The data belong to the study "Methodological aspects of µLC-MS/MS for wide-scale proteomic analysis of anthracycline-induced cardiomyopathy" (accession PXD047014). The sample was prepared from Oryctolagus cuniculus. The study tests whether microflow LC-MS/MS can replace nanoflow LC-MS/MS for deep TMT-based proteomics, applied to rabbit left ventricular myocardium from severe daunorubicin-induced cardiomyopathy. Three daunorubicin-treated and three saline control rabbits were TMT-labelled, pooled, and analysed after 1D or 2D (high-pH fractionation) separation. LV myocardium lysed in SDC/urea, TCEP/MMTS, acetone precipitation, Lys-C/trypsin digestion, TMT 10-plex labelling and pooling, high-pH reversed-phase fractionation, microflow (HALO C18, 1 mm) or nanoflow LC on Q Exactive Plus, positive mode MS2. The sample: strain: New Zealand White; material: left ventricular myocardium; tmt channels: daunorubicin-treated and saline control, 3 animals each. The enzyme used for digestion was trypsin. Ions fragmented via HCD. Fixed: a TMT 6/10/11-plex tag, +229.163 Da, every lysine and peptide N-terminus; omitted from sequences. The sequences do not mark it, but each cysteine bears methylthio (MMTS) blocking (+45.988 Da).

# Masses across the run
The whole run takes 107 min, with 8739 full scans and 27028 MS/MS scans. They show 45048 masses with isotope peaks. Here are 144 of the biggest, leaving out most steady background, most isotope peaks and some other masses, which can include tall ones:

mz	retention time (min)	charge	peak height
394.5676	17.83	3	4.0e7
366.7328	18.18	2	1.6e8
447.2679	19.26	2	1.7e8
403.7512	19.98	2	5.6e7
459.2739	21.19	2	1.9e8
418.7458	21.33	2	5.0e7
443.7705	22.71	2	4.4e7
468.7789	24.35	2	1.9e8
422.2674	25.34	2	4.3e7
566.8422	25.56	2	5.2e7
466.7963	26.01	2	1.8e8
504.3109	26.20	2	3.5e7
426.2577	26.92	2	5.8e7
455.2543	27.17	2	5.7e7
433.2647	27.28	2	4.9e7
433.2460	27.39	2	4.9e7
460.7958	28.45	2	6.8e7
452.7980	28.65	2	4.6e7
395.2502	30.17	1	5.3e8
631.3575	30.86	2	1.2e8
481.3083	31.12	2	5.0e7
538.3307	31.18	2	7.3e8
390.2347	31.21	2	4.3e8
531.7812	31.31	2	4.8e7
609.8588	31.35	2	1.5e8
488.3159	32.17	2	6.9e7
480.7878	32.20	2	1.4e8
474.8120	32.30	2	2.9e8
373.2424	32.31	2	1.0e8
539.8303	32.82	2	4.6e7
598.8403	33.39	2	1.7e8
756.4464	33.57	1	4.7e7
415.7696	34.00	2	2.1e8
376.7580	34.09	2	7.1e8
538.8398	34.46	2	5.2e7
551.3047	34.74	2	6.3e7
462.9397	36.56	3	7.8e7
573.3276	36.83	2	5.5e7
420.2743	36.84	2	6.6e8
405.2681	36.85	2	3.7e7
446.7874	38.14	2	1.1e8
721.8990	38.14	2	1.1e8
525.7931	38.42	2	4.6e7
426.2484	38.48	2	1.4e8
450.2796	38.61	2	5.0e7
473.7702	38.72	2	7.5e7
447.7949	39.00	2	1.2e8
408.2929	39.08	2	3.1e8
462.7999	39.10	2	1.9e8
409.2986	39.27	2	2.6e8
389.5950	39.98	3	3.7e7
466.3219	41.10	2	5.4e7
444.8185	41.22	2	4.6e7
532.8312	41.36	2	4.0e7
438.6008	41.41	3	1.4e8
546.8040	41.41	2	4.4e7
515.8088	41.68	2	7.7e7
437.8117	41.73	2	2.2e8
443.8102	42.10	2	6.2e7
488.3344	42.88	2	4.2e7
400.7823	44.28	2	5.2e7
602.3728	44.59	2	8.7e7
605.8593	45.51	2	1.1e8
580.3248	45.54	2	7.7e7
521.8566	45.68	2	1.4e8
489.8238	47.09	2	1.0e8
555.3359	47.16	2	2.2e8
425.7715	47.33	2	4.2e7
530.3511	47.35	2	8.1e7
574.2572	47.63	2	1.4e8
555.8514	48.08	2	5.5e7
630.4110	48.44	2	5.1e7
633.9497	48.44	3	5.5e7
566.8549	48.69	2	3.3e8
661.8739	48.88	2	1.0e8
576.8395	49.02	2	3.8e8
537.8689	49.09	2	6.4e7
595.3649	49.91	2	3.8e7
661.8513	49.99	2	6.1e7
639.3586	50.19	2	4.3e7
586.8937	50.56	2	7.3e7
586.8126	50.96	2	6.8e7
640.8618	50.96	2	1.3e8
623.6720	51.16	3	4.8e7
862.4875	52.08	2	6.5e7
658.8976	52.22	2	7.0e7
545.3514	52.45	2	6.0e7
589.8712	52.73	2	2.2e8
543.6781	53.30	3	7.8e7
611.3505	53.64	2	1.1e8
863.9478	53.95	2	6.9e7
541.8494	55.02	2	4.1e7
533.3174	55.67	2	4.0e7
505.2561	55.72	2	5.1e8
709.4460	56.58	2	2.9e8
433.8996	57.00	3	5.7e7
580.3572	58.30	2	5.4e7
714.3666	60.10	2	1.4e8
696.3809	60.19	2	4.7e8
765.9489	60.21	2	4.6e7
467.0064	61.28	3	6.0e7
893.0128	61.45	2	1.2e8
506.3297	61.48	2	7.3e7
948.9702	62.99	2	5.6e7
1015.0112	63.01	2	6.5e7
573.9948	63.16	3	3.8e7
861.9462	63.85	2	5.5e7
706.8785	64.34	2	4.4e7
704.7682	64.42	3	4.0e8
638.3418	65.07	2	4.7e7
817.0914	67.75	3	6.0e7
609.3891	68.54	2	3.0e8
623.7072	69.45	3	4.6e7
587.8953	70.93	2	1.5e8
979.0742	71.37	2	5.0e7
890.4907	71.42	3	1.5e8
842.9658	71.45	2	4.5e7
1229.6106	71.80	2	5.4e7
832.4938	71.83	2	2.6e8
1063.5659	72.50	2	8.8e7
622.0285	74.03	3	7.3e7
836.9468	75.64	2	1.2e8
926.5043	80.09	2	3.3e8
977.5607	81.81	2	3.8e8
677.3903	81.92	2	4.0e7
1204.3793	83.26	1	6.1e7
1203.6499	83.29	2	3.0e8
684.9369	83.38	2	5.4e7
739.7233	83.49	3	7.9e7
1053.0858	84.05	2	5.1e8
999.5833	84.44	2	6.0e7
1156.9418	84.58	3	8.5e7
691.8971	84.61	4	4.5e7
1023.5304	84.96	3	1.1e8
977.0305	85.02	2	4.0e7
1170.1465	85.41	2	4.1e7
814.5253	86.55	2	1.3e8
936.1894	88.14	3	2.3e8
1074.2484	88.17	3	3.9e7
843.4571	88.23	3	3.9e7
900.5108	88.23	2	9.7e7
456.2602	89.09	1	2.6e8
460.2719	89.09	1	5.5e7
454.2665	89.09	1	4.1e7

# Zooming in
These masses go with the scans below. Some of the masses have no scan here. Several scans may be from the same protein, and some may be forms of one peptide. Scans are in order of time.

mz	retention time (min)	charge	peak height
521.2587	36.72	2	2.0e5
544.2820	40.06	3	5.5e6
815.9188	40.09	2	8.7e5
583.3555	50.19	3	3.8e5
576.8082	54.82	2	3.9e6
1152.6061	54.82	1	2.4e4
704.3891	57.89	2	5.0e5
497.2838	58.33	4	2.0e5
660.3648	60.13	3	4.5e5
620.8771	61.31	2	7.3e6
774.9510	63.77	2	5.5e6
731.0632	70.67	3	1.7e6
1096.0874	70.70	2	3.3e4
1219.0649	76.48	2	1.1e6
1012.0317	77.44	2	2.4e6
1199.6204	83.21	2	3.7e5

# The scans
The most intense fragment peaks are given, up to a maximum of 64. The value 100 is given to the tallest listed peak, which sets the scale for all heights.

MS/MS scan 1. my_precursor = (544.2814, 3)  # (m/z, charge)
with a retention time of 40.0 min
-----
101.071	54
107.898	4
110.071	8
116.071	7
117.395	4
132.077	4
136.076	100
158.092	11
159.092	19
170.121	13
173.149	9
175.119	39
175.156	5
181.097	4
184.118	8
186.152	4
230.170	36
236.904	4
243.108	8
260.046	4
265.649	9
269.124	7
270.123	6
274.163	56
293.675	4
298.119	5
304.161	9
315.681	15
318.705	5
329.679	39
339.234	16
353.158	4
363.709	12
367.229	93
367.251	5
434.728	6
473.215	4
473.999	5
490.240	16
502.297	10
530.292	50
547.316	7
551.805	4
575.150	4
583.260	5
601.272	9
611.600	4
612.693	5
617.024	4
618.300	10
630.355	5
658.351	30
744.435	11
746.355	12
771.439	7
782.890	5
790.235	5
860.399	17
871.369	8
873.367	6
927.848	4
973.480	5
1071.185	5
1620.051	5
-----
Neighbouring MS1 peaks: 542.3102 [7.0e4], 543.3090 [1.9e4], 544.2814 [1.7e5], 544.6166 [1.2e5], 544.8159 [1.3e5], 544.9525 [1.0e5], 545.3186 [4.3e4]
Call: HYQINQQWER
Posterior probability: 99%
Also possible: none close
Marked peaks:
175.119  y1+
304.161  y2+
490.240  y3+
618.300  y4+
746.355  y5+
860.399  y6+
973.480  y7+
367.229  b1+
184.118  b1++
530.292  b2+
265.649  b2++
658.351  b3+
329.679  b3++
771.439  b4+
158.092  y1-NH3+
473.215  y3-NH3+
601.272  y4-NH3+
434.728  b5-NH3++
339.234  a1+
502.297  a2+
630.355  a3+
243.108  int. NQ
101.071  imm Q
110.071  imm H
136.076  imm Y
159.092  imm W
230.170  intact tag

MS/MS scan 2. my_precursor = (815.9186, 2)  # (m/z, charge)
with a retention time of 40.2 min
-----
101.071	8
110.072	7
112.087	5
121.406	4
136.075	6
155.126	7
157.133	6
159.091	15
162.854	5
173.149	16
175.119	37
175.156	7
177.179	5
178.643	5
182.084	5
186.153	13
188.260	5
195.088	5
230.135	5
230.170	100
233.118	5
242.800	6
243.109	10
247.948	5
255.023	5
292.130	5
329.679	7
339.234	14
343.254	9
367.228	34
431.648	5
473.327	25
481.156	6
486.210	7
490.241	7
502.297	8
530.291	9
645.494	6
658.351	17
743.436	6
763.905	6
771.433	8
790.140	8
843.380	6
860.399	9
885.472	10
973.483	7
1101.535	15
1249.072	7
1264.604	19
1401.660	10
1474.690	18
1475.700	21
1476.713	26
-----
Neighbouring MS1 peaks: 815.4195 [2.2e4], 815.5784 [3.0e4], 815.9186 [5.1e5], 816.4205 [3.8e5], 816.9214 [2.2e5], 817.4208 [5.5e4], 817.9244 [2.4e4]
Same neutral mass as scan 1, in a different charge state and at about the same time. Shared peaks include that scan's b1+, b2+, b3+, b4+, y1+, y3+, y6+ and y7+.
Call: HYQINQQWER
Posterior probability: 99%
Also possible: none close
Marked peaks:
175.119  y1+
490.241  y3+
860.399  y6+
973.483  y7+
1101.535  y8+
1264.604  y9+
367.228  b1+
530.291  b2+
658.351  b3+
771.433  b4+
885.472  b5+
843.380  y6-NH3+
339.234  a1+
502.297  a2+
743.436  a4+
101.071  imm Q
110.072  imm H
112.087  imm R-NH3
136.075  imm Y
159.091  imm W
230.170  intact tag

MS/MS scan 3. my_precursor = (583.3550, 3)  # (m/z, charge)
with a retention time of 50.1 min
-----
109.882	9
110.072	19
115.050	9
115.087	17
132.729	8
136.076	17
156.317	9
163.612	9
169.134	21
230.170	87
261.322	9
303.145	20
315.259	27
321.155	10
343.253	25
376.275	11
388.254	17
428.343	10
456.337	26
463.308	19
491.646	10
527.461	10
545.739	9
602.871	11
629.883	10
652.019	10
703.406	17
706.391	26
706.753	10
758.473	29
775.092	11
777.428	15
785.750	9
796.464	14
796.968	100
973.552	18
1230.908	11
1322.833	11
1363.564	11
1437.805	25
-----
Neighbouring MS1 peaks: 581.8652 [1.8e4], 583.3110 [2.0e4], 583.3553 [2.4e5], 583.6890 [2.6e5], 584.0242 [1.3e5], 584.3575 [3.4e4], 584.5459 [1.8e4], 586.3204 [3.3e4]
Call: IIYRPVAGGESK
Posterior probability: 99%
Also possible: none close
Marked peaks:
376.275  y1+
463.308  y2+
706.391  y5+
777.428  y6+
973.552  y8+
703.406  y11++
343.253  b1+
456.337  b2+
388.254  b4++
758.473  b4-NH3+
315.259  a1+
428.343  a2+
136.076  imm Y
230.170  intact tag

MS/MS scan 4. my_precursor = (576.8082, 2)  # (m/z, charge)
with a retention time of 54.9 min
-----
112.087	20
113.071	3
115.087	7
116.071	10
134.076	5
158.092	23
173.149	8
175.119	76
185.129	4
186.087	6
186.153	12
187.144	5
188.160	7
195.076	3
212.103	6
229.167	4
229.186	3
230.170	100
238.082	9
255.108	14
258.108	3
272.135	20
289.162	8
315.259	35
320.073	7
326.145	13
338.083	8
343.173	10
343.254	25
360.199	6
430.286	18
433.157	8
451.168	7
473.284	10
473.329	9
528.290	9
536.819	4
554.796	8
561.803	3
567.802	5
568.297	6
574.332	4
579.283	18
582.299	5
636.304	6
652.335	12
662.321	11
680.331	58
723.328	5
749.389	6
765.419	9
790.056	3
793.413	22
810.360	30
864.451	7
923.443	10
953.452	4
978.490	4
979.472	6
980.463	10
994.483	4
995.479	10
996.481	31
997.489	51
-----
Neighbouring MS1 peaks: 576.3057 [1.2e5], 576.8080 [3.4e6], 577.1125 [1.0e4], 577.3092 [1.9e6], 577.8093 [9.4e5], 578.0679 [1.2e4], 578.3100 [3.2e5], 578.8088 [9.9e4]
Call: ISCTIANR
Posterior probability: 99%
Also possible: none close
Marked peaks:
175.119  y1+
289.162  y2+
360.199  y3+
473.284  y4+
574.332  y5+
723.328  y6+
810.360  y7+
343.254  b1+
430.286  b2+
579.283  b3+
680.331  b4+
793.413  b5+
864.451  b6+
978.490  b7+
158.092  y1-NH3+
272.135  y2-NH3+
343.173  y3-NH3+
662.321  b4-H2O+
315.259  a1+
652.335  a4+
765.419  a5+
567.802  precursor-H2O++
568.297  precursor-NH3++
185.129  int. IA
186.087  int. AN
320.073  int. SCT-H2O
338.083  int. SCT
451.168  int. SCTI
112.087  imm R-NH3
230.170  intact tag

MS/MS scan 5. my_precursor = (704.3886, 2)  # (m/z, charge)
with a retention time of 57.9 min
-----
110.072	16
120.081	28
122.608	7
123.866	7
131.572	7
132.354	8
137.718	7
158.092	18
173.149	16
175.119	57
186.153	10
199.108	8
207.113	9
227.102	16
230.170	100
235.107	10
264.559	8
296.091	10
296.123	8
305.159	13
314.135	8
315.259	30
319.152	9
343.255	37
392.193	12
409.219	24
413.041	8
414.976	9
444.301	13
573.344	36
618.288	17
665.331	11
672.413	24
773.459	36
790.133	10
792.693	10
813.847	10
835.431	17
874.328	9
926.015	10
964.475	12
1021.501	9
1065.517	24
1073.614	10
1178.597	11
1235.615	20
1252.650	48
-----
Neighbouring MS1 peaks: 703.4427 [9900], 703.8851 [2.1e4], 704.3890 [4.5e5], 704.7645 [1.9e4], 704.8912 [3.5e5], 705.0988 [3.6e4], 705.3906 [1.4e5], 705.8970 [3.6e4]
Call: ITEVTPESFR
Posterior probability: 99%
Also possible: none close
Marked peaks:
175.119  y1+
409.219  y3+
835.431  y7+
964.475  y8+
1065.517  y9+
343.255  b1+
444.301  b2+
573.344  b3+
672.413  b4+
773.459  b5+
158.092  y1-NH3+
305.159  y2-NH3+
392.193  y3-NH3+
618.288  y5-NH3+
315.259  a1+
199.108  int. TP
207.113  int. SF-CO
227.102  int. PE
235.107  int. SF
296.123  int. PES-H2O
314.135  int. PES
120.081  imm F
230.170  intact tag

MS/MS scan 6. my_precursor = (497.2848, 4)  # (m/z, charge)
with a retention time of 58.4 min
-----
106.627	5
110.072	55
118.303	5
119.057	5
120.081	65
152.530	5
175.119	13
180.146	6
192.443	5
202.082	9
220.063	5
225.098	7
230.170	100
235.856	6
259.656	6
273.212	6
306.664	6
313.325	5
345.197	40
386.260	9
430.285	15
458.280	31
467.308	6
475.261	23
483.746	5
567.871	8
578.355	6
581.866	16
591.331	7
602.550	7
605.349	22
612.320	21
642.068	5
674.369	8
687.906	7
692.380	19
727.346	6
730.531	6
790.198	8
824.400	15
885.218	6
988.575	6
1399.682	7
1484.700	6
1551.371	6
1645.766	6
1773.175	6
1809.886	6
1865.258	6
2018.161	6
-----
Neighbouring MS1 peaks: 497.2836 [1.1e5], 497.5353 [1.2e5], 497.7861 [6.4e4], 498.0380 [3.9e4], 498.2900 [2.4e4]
Call: DLFSLKPDHSNVR
Posterior probability: 99%
Also possible: none close
Marked peaks:
175.119  y1+
475.261  y4+
612.320  y5+
306.664  y5++
727.346  y6+
824.400  y7+
591.331  y8++
345.197  b1+
458.280  b2+
605.349  b3+
692.380  b4+
581.866  b6++
687.906  b8++
674.369  b4-H2O+
430.285  a2+
202.082  int. SN
225.098  int. HS
110.072  imm H
120.081  imm F
230.170  intact tag

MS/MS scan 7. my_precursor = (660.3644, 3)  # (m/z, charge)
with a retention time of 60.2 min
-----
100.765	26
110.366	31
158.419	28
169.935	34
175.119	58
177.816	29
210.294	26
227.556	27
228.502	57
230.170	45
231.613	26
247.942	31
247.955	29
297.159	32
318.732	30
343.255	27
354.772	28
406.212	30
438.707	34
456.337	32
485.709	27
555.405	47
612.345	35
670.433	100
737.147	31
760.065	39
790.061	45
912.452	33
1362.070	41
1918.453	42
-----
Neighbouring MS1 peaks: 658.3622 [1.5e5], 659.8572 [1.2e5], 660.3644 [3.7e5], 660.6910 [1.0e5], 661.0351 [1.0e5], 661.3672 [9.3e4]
Call: ILVDVSNPTEQEHLR
Posterior probability: 99%
Also possible: none close
Marked peaks:
175.119  y1+
912.452  y7+
343.255  b1+
456.337  b2+
555.405  b3+
670.433  b4+
230.170  intact tag

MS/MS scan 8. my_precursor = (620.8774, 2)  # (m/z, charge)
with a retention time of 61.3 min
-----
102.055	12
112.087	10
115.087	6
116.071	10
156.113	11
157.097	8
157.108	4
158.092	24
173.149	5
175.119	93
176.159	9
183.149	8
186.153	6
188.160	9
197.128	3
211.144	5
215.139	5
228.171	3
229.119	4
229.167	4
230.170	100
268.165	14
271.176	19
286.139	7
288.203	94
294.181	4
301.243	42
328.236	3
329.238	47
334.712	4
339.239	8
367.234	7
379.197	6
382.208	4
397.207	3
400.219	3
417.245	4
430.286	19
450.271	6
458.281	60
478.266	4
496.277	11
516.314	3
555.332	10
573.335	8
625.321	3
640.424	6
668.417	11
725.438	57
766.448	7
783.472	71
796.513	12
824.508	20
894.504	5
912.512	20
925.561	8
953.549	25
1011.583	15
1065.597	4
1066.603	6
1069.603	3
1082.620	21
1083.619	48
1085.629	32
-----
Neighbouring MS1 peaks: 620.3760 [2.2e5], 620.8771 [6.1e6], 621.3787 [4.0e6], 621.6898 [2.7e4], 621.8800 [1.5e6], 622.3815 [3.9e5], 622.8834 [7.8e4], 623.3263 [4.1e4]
Call: VEPLGVELR
Posterior probability: 99%
Also possible: none close
Marked peaks:
175.119  y1+
288.203  y2+
417.245  y3+
516.314  y4+
573.335  y5+
783.472  y7+
912.512  y8+
329.238  b1+
458.281  b2+
555.332  b3+
668.417  b4+
725.438  b5+
824.508  b6+
953.549  b7+
157.108  y1-H2O+
158.092  y1-NH3+
271.176  y2-NH3+
400.219  y3-NH3+
766.448  y7-NH3+
894.504  y8-H2O+
301.243  a1+
430.286  a2+
640.424  a4+
796.513  a6+
925.561  a7+
157.097  int. GV
183.149  int. PL-CO
211.144  int. PL
229.119  int. VE
268.165  int. PLG
286.139  int. GVE
367.234  int. PLGV
397.207  int. EPLG
496.277  int. PLGVE
102.055  imm E
112.087  imm R-NH3
230.170  intact tag

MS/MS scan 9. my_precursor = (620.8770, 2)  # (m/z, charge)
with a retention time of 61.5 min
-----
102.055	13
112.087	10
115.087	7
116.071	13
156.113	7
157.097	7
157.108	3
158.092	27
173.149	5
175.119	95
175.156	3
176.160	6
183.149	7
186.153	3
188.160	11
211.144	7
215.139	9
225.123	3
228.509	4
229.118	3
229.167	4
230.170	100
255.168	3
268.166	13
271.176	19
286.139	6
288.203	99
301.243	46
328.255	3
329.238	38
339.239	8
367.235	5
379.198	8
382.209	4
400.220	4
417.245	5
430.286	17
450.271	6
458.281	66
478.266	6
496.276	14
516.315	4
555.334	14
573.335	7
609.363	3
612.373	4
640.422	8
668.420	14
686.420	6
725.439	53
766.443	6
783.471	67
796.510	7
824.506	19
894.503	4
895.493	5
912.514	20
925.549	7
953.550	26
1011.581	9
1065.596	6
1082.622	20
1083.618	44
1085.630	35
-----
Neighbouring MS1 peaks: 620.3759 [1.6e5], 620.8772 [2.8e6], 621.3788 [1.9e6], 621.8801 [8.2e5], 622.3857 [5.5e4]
The same precursor as scan 8 and at about the same time. The peaks in common include that scan's b7+, y1+, y2+, y3+, y4+, y5+, y7+ and y8+.
Call: VEPLGVELR
Posterior probability: 99%
Also possible: none close
Marked peaks:
175.119  y1+
288.203  y2+
417.245  y3+
516.315  y4+
573.335  y5+
686.420  y6+
783.471  y7+
912.514  y8+
329.238  b1+
458.281  b2+
555.334  b3+
668.420  b4+
725.439  b5+
824.506  b6+
953.550  b7+
157.108  y1-H2O+
158.092  y1-NH3+
271.176  y2-NH3+
400.220  y3-NH3+
766.443  y7-NH3+
894.503  y8-H2O+
895.493  y8-NH3+
301.243  a1+
430.286  a2+
640.422  a4+
796.510  a6+
925.549  a7+
157.097  int. GV
183.149  int. PL-CO
211.144  int. PL
229.118  int. VE
268.166  int. PLG
286.139  int. GVE
367.235  int. PLGV
496.276  int. PLGVE
609.363  int. PLGVEL
102.055  imm E
112.087  imm R-NH3
230.170  intact tag

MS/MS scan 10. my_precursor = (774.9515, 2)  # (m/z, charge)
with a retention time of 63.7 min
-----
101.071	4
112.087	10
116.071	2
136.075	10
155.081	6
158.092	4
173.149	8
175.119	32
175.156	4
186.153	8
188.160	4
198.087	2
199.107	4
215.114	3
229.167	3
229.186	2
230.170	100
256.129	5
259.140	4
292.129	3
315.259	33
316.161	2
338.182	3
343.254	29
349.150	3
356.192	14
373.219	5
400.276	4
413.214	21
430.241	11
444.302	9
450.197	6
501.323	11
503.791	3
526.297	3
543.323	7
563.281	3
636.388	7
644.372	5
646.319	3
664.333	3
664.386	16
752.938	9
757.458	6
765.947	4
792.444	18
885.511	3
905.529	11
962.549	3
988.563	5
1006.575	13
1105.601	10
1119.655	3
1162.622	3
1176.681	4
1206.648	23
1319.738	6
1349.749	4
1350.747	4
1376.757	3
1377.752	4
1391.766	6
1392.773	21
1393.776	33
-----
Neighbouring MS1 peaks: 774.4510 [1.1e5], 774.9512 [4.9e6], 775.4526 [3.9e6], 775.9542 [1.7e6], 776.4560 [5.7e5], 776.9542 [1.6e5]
Call: ITGYQLTIGPTR
Posterior probability: 99%
Also possible: none close
Marked peaks:
175.119  y1+
373.219  y3+
430.241  y4+
543.323  y5+
644.372  y6+
757.458  y7+
885.511  y8+
1105.601  y10+
1206.648  y11+
343.254  b1+
444.302  b2+
501.323  b3+
664.386  b4+
792.444  b5+
905.529  b6+
1006.575  b7+
1119.655  b8+
1176.681  b9+
158.092  y1-NH3+
259.140  y2-NH3+
356.192  y3-NH3+
413.214  y4-NH3+
526.297  y5-NH3+
988.563  b7-H2O+
315.259  a1+
636.388  a4+
765.947  precursor-H2O++
155.081  int. GP
199.107  int. PT
256.129  int. GPT
292.129  int. YQ
349.150  int. GYQ
450.197  int. TGYQ
101.071  imm Q
112.087  imm R-NH3
136.075  imm Y
230.170  intact tag

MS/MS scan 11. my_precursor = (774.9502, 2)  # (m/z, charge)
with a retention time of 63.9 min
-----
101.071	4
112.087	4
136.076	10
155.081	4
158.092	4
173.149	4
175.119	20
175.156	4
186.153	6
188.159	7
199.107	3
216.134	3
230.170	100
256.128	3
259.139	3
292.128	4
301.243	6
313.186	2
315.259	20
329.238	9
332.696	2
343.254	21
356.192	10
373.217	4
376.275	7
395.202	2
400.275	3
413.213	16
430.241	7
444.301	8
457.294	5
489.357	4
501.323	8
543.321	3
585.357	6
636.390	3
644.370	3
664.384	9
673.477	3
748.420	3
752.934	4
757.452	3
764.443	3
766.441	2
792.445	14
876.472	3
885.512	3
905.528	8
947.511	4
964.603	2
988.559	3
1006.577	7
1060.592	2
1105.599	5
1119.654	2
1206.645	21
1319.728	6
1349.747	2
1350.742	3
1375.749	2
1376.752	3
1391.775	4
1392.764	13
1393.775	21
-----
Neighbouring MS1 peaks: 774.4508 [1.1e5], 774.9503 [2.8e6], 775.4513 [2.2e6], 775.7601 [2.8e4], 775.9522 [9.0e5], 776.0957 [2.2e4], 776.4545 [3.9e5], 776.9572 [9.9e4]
The same precursor as scan 10 and at about the same time. The peaks in common include that scan's y3+, y4+, y5+, y6+, y7+, y8+, y10+ and y11+.
Call: ITGYQLTIGPTR
Posterior probability: 99%
Also possible: none close
Marked peaks:
175.119  y1+
373.217  y3+
430.241  y4+
543.321  y5+
644.370  y6+
757.452  y7+
885.512  y8+
1105.599  y10+
1206.645  y11+
343.254  b1+
444.301  b2+
501.323  b3+
664.384  b4+
792.445  b5+
905.528  b6+
1006.577  b7+
1119.654  b8+
158.092  y1-NH3+
259.139  y2-NH3+
356.192  y3-NH3+
413.213  y4-NH3+
988.559  b7-H2O+
315.259  a1+
636.390  a4+
764.443  a5+
766.441  precursor-NH3++
155.081  int. GP
199.107  int. PT
256.128  int. GPT
292.128  int. YQ
101.071  imm Q
112.087  imm R-NH3
136.076  imm Y
230.170  intact tag
Probably co-isolated: VQQYQALLK (2+, m/z 774.98): y1+ 376.275, b2+ 457.294, y2+ 489.357, b3+ 585.357, y4+ 673.477, b4+ 748.420, b5+ 876.472, b6+ 947.511, y6+ 964.603, b7+ 1060.592

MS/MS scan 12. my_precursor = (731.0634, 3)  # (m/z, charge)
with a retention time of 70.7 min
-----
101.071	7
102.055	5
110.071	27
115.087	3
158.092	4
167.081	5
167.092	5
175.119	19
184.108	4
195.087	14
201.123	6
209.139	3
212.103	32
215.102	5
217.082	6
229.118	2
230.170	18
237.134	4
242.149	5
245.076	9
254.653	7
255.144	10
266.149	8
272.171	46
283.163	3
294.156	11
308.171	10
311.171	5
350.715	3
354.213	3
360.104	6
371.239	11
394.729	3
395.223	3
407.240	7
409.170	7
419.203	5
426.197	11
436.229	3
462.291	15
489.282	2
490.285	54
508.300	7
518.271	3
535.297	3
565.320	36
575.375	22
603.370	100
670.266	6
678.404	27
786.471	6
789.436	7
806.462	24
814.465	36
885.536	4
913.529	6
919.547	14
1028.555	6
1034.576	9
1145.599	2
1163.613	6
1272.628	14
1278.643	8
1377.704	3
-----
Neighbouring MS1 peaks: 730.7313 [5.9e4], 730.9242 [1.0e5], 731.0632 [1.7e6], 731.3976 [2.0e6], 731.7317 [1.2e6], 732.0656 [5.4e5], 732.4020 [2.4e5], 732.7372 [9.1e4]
Call: PYLPNVDEDIQIGHVPR
Posterior probability: 99%
Also possible: none close
Marked peaks:
175.119  y1+
272.171  y2+
371.239  y3+
508.300  y4+
254.653  y4++
565.320  y5+
283.163  y5++
678.404  y6+
806.462  y7+
919.547  y8+
1034.576  y9+
1163.613  y10+
1278.643  y11+
1377.704  y12+
490.285  b2+
603.370  b3+
814.465  b5+
913.529  b6+
1028.555  b7+
1272.628  b9+
158.092  y1-NH3+
255.144  y2-NH3+
354.213  y3-NH3+
789.436  y7-NH3+
395.223  y7-NH3++
1145.599  y10-H2O+
462.291  a2+
575.375  a3+
786.471  a5+
885.536  a6+
167.092  int. GH-CO
184.108  int. PN-CO
195.087  int. GH
201.123  int. DI-CO
209.139  int. HV-CO
212.103  int. PN
215.102  int. VD
217.082  int. DE-CO
229.118  int. DI
237.134  int. HV
242.149  int. IQ
245.076  int. DE
294.156  int. GHV
308.171  int. IGH
311.171  int. PNV
360.104  int. DED
407.240  int. IGHV
426.197  int. PNVD
436.229  int. QIGH
670.266  int. PNVDED
101.071  imm Q
102.055  imm E
110.071  imm H
230.170  intact tag

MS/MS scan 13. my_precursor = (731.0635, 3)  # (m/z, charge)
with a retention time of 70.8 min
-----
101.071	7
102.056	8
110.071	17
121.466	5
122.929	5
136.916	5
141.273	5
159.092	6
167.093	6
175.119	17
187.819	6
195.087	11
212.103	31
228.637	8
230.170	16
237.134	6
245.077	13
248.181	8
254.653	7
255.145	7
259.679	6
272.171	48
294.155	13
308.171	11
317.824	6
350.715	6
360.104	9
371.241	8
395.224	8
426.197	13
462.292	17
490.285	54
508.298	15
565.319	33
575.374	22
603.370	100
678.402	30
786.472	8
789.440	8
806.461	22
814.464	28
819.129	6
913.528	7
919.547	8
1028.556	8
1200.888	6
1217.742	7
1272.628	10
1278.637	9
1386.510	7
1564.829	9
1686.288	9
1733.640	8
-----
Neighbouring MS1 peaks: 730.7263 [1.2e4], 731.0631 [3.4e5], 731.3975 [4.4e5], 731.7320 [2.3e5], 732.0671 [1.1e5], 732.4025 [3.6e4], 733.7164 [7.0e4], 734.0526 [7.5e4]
Same precursor as scan 12 and at about the same time. Shared peaks include that scan's y3+, y4+, y4++, y5+, y6+, y7+, y8+ and y11+.
Call: PYLPNVDEDIQIGHVPR
Posterior probability: 99%
Also possible: none close
Marked peaks:
175.119  y1+
272.171  y2+
371.241  y3+
508.298  y4+
254.653  y4++
565.319  y5+
678.402  y6+
806.461  y7+
919.547  y8+
1278.637  y11+
490.285  b2+
603.370  b3+
814.464  b5+
913.528  b6+
1028.556  b7+
1272.628  b9+
255.145  y2-NH3+
789.440  y7-NH3+
395.224  y7-NH3++
462.292  a2+
575.374  a3+
786.472  a5+
167.093  int. GH-CO
195.087  int. GH
212.103  int. PN
237.134  int. HV
245.077  int. DE
294.155  int. GHV
308.171  int. IGH
360.104  int. DED
426.197  int. PNVD
101.071  imm Q
102.056  imm E
110.071  imm H
230.170  intact tag

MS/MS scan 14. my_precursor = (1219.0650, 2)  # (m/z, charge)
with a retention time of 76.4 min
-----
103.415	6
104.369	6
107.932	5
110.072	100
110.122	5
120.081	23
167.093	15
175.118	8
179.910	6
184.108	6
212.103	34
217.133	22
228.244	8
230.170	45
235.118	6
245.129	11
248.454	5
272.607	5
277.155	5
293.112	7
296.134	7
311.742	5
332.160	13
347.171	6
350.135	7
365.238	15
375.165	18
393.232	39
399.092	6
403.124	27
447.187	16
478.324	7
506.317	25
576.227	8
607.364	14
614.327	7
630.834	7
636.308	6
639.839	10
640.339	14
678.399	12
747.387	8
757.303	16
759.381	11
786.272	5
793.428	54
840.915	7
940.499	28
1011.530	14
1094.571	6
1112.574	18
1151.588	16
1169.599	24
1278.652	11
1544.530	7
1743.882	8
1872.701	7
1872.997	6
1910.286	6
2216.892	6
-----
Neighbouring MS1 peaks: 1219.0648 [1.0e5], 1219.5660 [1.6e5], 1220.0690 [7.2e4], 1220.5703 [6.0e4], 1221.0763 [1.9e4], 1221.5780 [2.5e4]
Call: YITADFATGHPNYPFSDEY
Posterior probability: 99%
Also possible: none close
Marked peaks:
757.303  y6+
393.232  b1+
506.317  b2+
607.364  b3+
678.399  b4+
793.428  b5+
940.499  b6+
1011.530  b7+
1112.574  b8+
1169.599  b9+
759.381  b12++
840.915  b13++
293.112  y2-H2O+
1094.571  b8-H2O+
1151.588  b9-H2O+
365.238  a1+
478.324  a2+
184.108  int. PN-CO
212.103  int. PN
217.133  int. PF-CO
235.118  int. HP
245.129  int. PF
296.134  int. TGH
332.160  int. PFS
350.135  int. FSD
375.165  int. PNY
447.187  int. PFSD
576.227  int. PFSDE
110.072  imm H
120.081  imm F
230.170  intact tag

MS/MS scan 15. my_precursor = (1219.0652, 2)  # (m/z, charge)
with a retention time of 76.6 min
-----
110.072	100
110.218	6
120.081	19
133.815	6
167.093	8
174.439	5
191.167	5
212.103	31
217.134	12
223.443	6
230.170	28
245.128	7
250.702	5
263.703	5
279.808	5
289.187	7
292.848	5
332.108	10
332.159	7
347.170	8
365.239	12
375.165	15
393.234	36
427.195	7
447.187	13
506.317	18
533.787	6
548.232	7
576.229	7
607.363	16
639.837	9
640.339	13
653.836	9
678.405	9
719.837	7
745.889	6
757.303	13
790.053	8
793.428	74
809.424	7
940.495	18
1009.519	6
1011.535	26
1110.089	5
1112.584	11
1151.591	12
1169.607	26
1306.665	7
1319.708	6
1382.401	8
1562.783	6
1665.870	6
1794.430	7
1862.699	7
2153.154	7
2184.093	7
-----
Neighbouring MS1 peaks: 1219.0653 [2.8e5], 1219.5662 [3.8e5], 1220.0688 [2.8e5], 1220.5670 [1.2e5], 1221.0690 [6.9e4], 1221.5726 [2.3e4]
The same precursor as scan 14 and at about the same time. The peaks in common include that scan's b3+, b4+, b5+, b6+, b7+, b8+, b9+ and y6+.
Call: YITADFATGHPNYPFSDEY
Posterior probability: 99%
Also possible: none close
Marked peaks:
757.303  y6+
393.234  b1+
506.317  b2+
607.363  b3+
678.405  b4+
793.428  b5+
940.495  b6+
1011.535  b7+
1112.584  b8+
1169.607  b9+
1306.665  b10+
653.836  b10++
1151.591  b9-H2O+
365.239  a1+
212.103  int. PN
217.134  int. PF-CO
245.128  int. PF
332.108  int. SDE
332.159  int. PFS
375.165  int. PNY
447.187  int. PFSD
576.229  int. PFSDE
110.072  imm H
120.081  imm F
230.170  intact tag

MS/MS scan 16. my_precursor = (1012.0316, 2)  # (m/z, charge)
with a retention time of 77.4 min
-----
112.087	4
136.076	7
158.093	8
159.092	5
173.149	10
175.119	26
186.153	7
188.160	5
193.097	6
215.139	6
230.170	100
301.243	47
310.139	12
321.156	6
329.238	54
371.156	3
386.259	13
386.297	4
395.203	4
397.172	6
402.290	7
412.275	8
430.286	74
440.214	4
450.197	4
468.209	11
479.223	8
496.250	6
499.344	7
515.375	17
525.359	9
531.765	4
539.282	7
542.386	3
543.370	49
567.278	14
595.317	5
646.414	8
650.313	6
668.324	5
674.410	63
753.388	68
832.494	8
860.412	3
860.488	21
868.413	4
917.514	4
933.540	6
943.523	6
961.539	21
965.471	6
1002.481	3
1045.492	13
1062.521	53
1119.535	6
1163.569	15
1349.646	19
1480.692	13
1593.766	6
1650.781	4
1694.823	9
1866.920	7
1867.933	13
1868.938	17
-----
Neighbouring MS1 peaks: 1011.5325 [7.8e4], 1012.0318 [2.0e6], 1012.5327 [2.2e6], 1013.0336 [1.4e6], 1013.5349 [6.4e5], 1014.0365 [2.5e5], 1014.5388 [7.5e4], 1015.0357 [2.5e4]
Call: VTIMWTPPDSAVTGYR
Posterior probability: 99%
Also possible: none close
Marked peaks:
175.119  y1+
395.203  y3+
496.250  y4+
595.317  y5+
753.388  y7+
868.413  y8+
965.471  y9+
1062.521  y10+
531.765  y10++
1163.569  y11+
1349.646  y12+
1480.692  y13+
1593.766  y14+
1694.823  y15+
329.238  b1+
430.286  b2+
543.370  b3+
674.410  b4+
860.488  b5+
961.539  b6+
158.093  y1-NH3+
321.156  y2-NH3+
479.223  y4-NH3+
1045.492  y10-NH3+
412.275  b2-H2O+
525.359  b3-H2O+
943.523  b6-H2O+
301.243  a1+
402.290  a2+
515.375  a3+
646.414  a4+
832.494  a5+
933.540  a6+
215.139  int. TI
310.139  int. PPD
371.156  int. PDSA
397.172  int. PPDS
468.209  int. PPDSA
567.278  int. PPDSAV
112.087  imm R-NH3
136.076  imm Y
159.092  imm W
230.170  intact tag

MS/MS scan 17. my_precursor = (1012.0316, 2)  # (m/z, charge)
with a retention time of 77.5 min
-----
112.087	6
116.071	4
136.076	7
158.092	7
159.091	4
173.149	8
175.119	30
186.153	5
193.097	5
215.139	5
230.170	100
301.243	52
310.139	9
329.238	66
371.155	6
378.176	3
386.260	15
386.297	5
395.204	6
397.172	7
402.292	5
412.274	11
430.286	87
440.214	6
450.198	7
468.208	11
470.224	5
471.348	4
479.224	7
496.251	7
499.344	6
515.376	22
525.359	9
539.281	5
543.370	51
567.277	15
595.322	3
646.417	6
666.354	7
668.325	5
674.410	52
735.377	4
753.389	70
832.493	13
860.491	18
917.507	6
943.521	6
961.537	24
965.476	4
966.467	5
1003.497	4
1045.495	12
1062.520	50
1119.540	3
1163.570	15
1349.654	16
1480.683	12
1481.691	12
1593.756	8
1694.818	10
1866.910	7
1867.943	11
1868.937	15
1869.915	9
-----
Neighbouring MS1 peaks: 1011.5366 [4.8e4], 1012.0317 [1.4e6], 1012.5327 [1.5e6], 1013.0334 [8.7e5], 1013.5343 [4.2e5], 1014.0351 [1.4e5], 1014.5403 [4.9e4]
Same precursor as scan 16 and at about the same time. Shared peaks include scan 16's y5+, y7+, y9+, y10+, y11+, y12+, y13+ and y15+.
Call: VTIMWTPPDSAVTGYR
Posterior probability: 99%
Also possible: none close
Marked peaks:
175.119  y1+
395.204  y3+
496.251  y4+
595.322  y5+
666.354  y6+
753.389  y7+
965.476  y9+
1062.520  y10+
1163.570  y11+
1349.654  y12+
1480.683  y13+
1694.818  y15+
329.238  b1+
430.286  b2+
543.370  b3+
674.410  b4+
860.491  b5+
961.537  b6+
158.092  y1-NH3+
378.176  y3-NH3+
479.224  y4-NH3+
735.377  y7-H2O+
1045.495  y10-NH3+
412.274  b2-H2O+
525.359  b3-H2O+
943.521  b6-H2O+
301.243  a1+
402.292  a2+
515.376  a3+
646.417  a4+
832.493  a5+
215.139  int. TI
310.139  int. PPD
371.155  int. PDSA
397.172  int. PPDS
468.208  int. PPDSA
470.224  int. PDSAV
567.277  int. PPDSAV
112.087  imm R-NH3
136.076  imm Y
159.091  imm W
230.170  intact tag
1481.691  y13+ M+1

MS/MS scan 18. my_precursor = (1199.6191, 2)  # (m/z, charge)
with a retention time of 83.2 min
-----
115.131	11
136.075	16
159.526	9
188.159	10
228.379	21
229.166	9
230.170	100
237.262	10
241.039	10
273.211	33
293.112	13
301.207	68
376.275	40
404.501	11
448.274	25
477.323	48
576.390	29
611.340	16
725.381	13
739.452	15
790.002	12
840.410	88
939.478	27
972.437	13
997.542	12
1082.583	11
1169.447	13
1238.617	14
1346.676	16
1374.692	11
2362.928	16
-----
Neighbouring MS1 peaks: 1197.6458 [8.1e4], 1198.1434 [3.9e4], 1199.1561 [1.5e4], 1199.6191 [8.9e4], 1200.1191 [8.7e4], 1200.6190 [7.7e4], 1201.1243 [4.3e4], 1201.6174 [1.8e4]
Call: AFYNDVLGEYEEYVTK
Posterior probability: 99%
Also possible: none close
Marked peaks:
376.275  y1+
477.323  y2+
576.390  y3+
739.452  y4+
997.542  y6+
1346.676  y9+
301.207  b1+
448.274  b2+
611.340  b3+
725.381  b4+
840.410  b5+
939.478  b6+
1238.617  b9+
273.211  a1+
293.112  int. EY
136.075  imm Y
230.170  intact tag

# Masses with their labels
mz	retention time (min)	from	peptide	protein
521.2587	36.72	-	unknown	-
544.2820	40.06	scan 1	HYQINQQWER	FN1
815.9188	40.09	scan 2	HYQINQQWER	FN1
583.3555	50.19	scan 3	IIYRPVAGGESK	COL12A1
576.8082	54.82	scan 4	ISCTIANR	FN1
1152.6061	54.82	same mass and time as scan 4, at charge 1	ISCTIANR	FN1
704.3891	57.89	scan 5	ITEVTPESFR	COL12A1
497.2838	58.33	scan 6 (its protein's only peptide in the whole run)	DLFSLKPDHSNVR	SLC12A7 (rests on one peptide)
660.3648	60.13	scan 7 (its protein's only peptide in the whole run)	ILVDVSNPTEQEHLR	STEAP3 (rests on one peptide)
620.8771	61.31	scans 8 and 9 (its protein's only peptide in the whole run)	VEPLGVELR	a variant or close relative of APOA1 (rests on one peptide)
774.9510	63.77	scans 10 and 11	ITGYQLTIGPTR	FN1
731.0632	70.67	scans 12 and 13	PYLPNVDEDIQIGHVPR	FN1
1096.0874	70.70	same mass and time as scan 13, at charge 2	PYLPNVDEDIQIGHVPR	FN1
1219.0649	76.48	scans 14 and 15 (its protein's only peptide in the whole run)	YITADFATGHPNYPFSDEY	AKR1C32 (rests on one peptide)
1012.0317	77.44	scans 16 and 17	VTIMWTPPDSAVTGYR	FN1
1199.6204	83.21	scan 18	AFYNDVLGEYEEYVTK	OAT

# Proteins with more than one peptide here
- Scans 1, 2, 4, 10, 11, 12, 13, 16 and 17: 5 peptides of Fibronectin (FN1, Q28749). These scans cover residues 8-17, 83-90, 873-888, 974-985 and 2116-2132 of its 2427 residues.
- Scans 3 and 5: 2 peptides of Collagen alpha-1(XII) chain (COL12A1, G1T994). These scans cover residues 755-766 and 1663-1672 of its 3112 residues.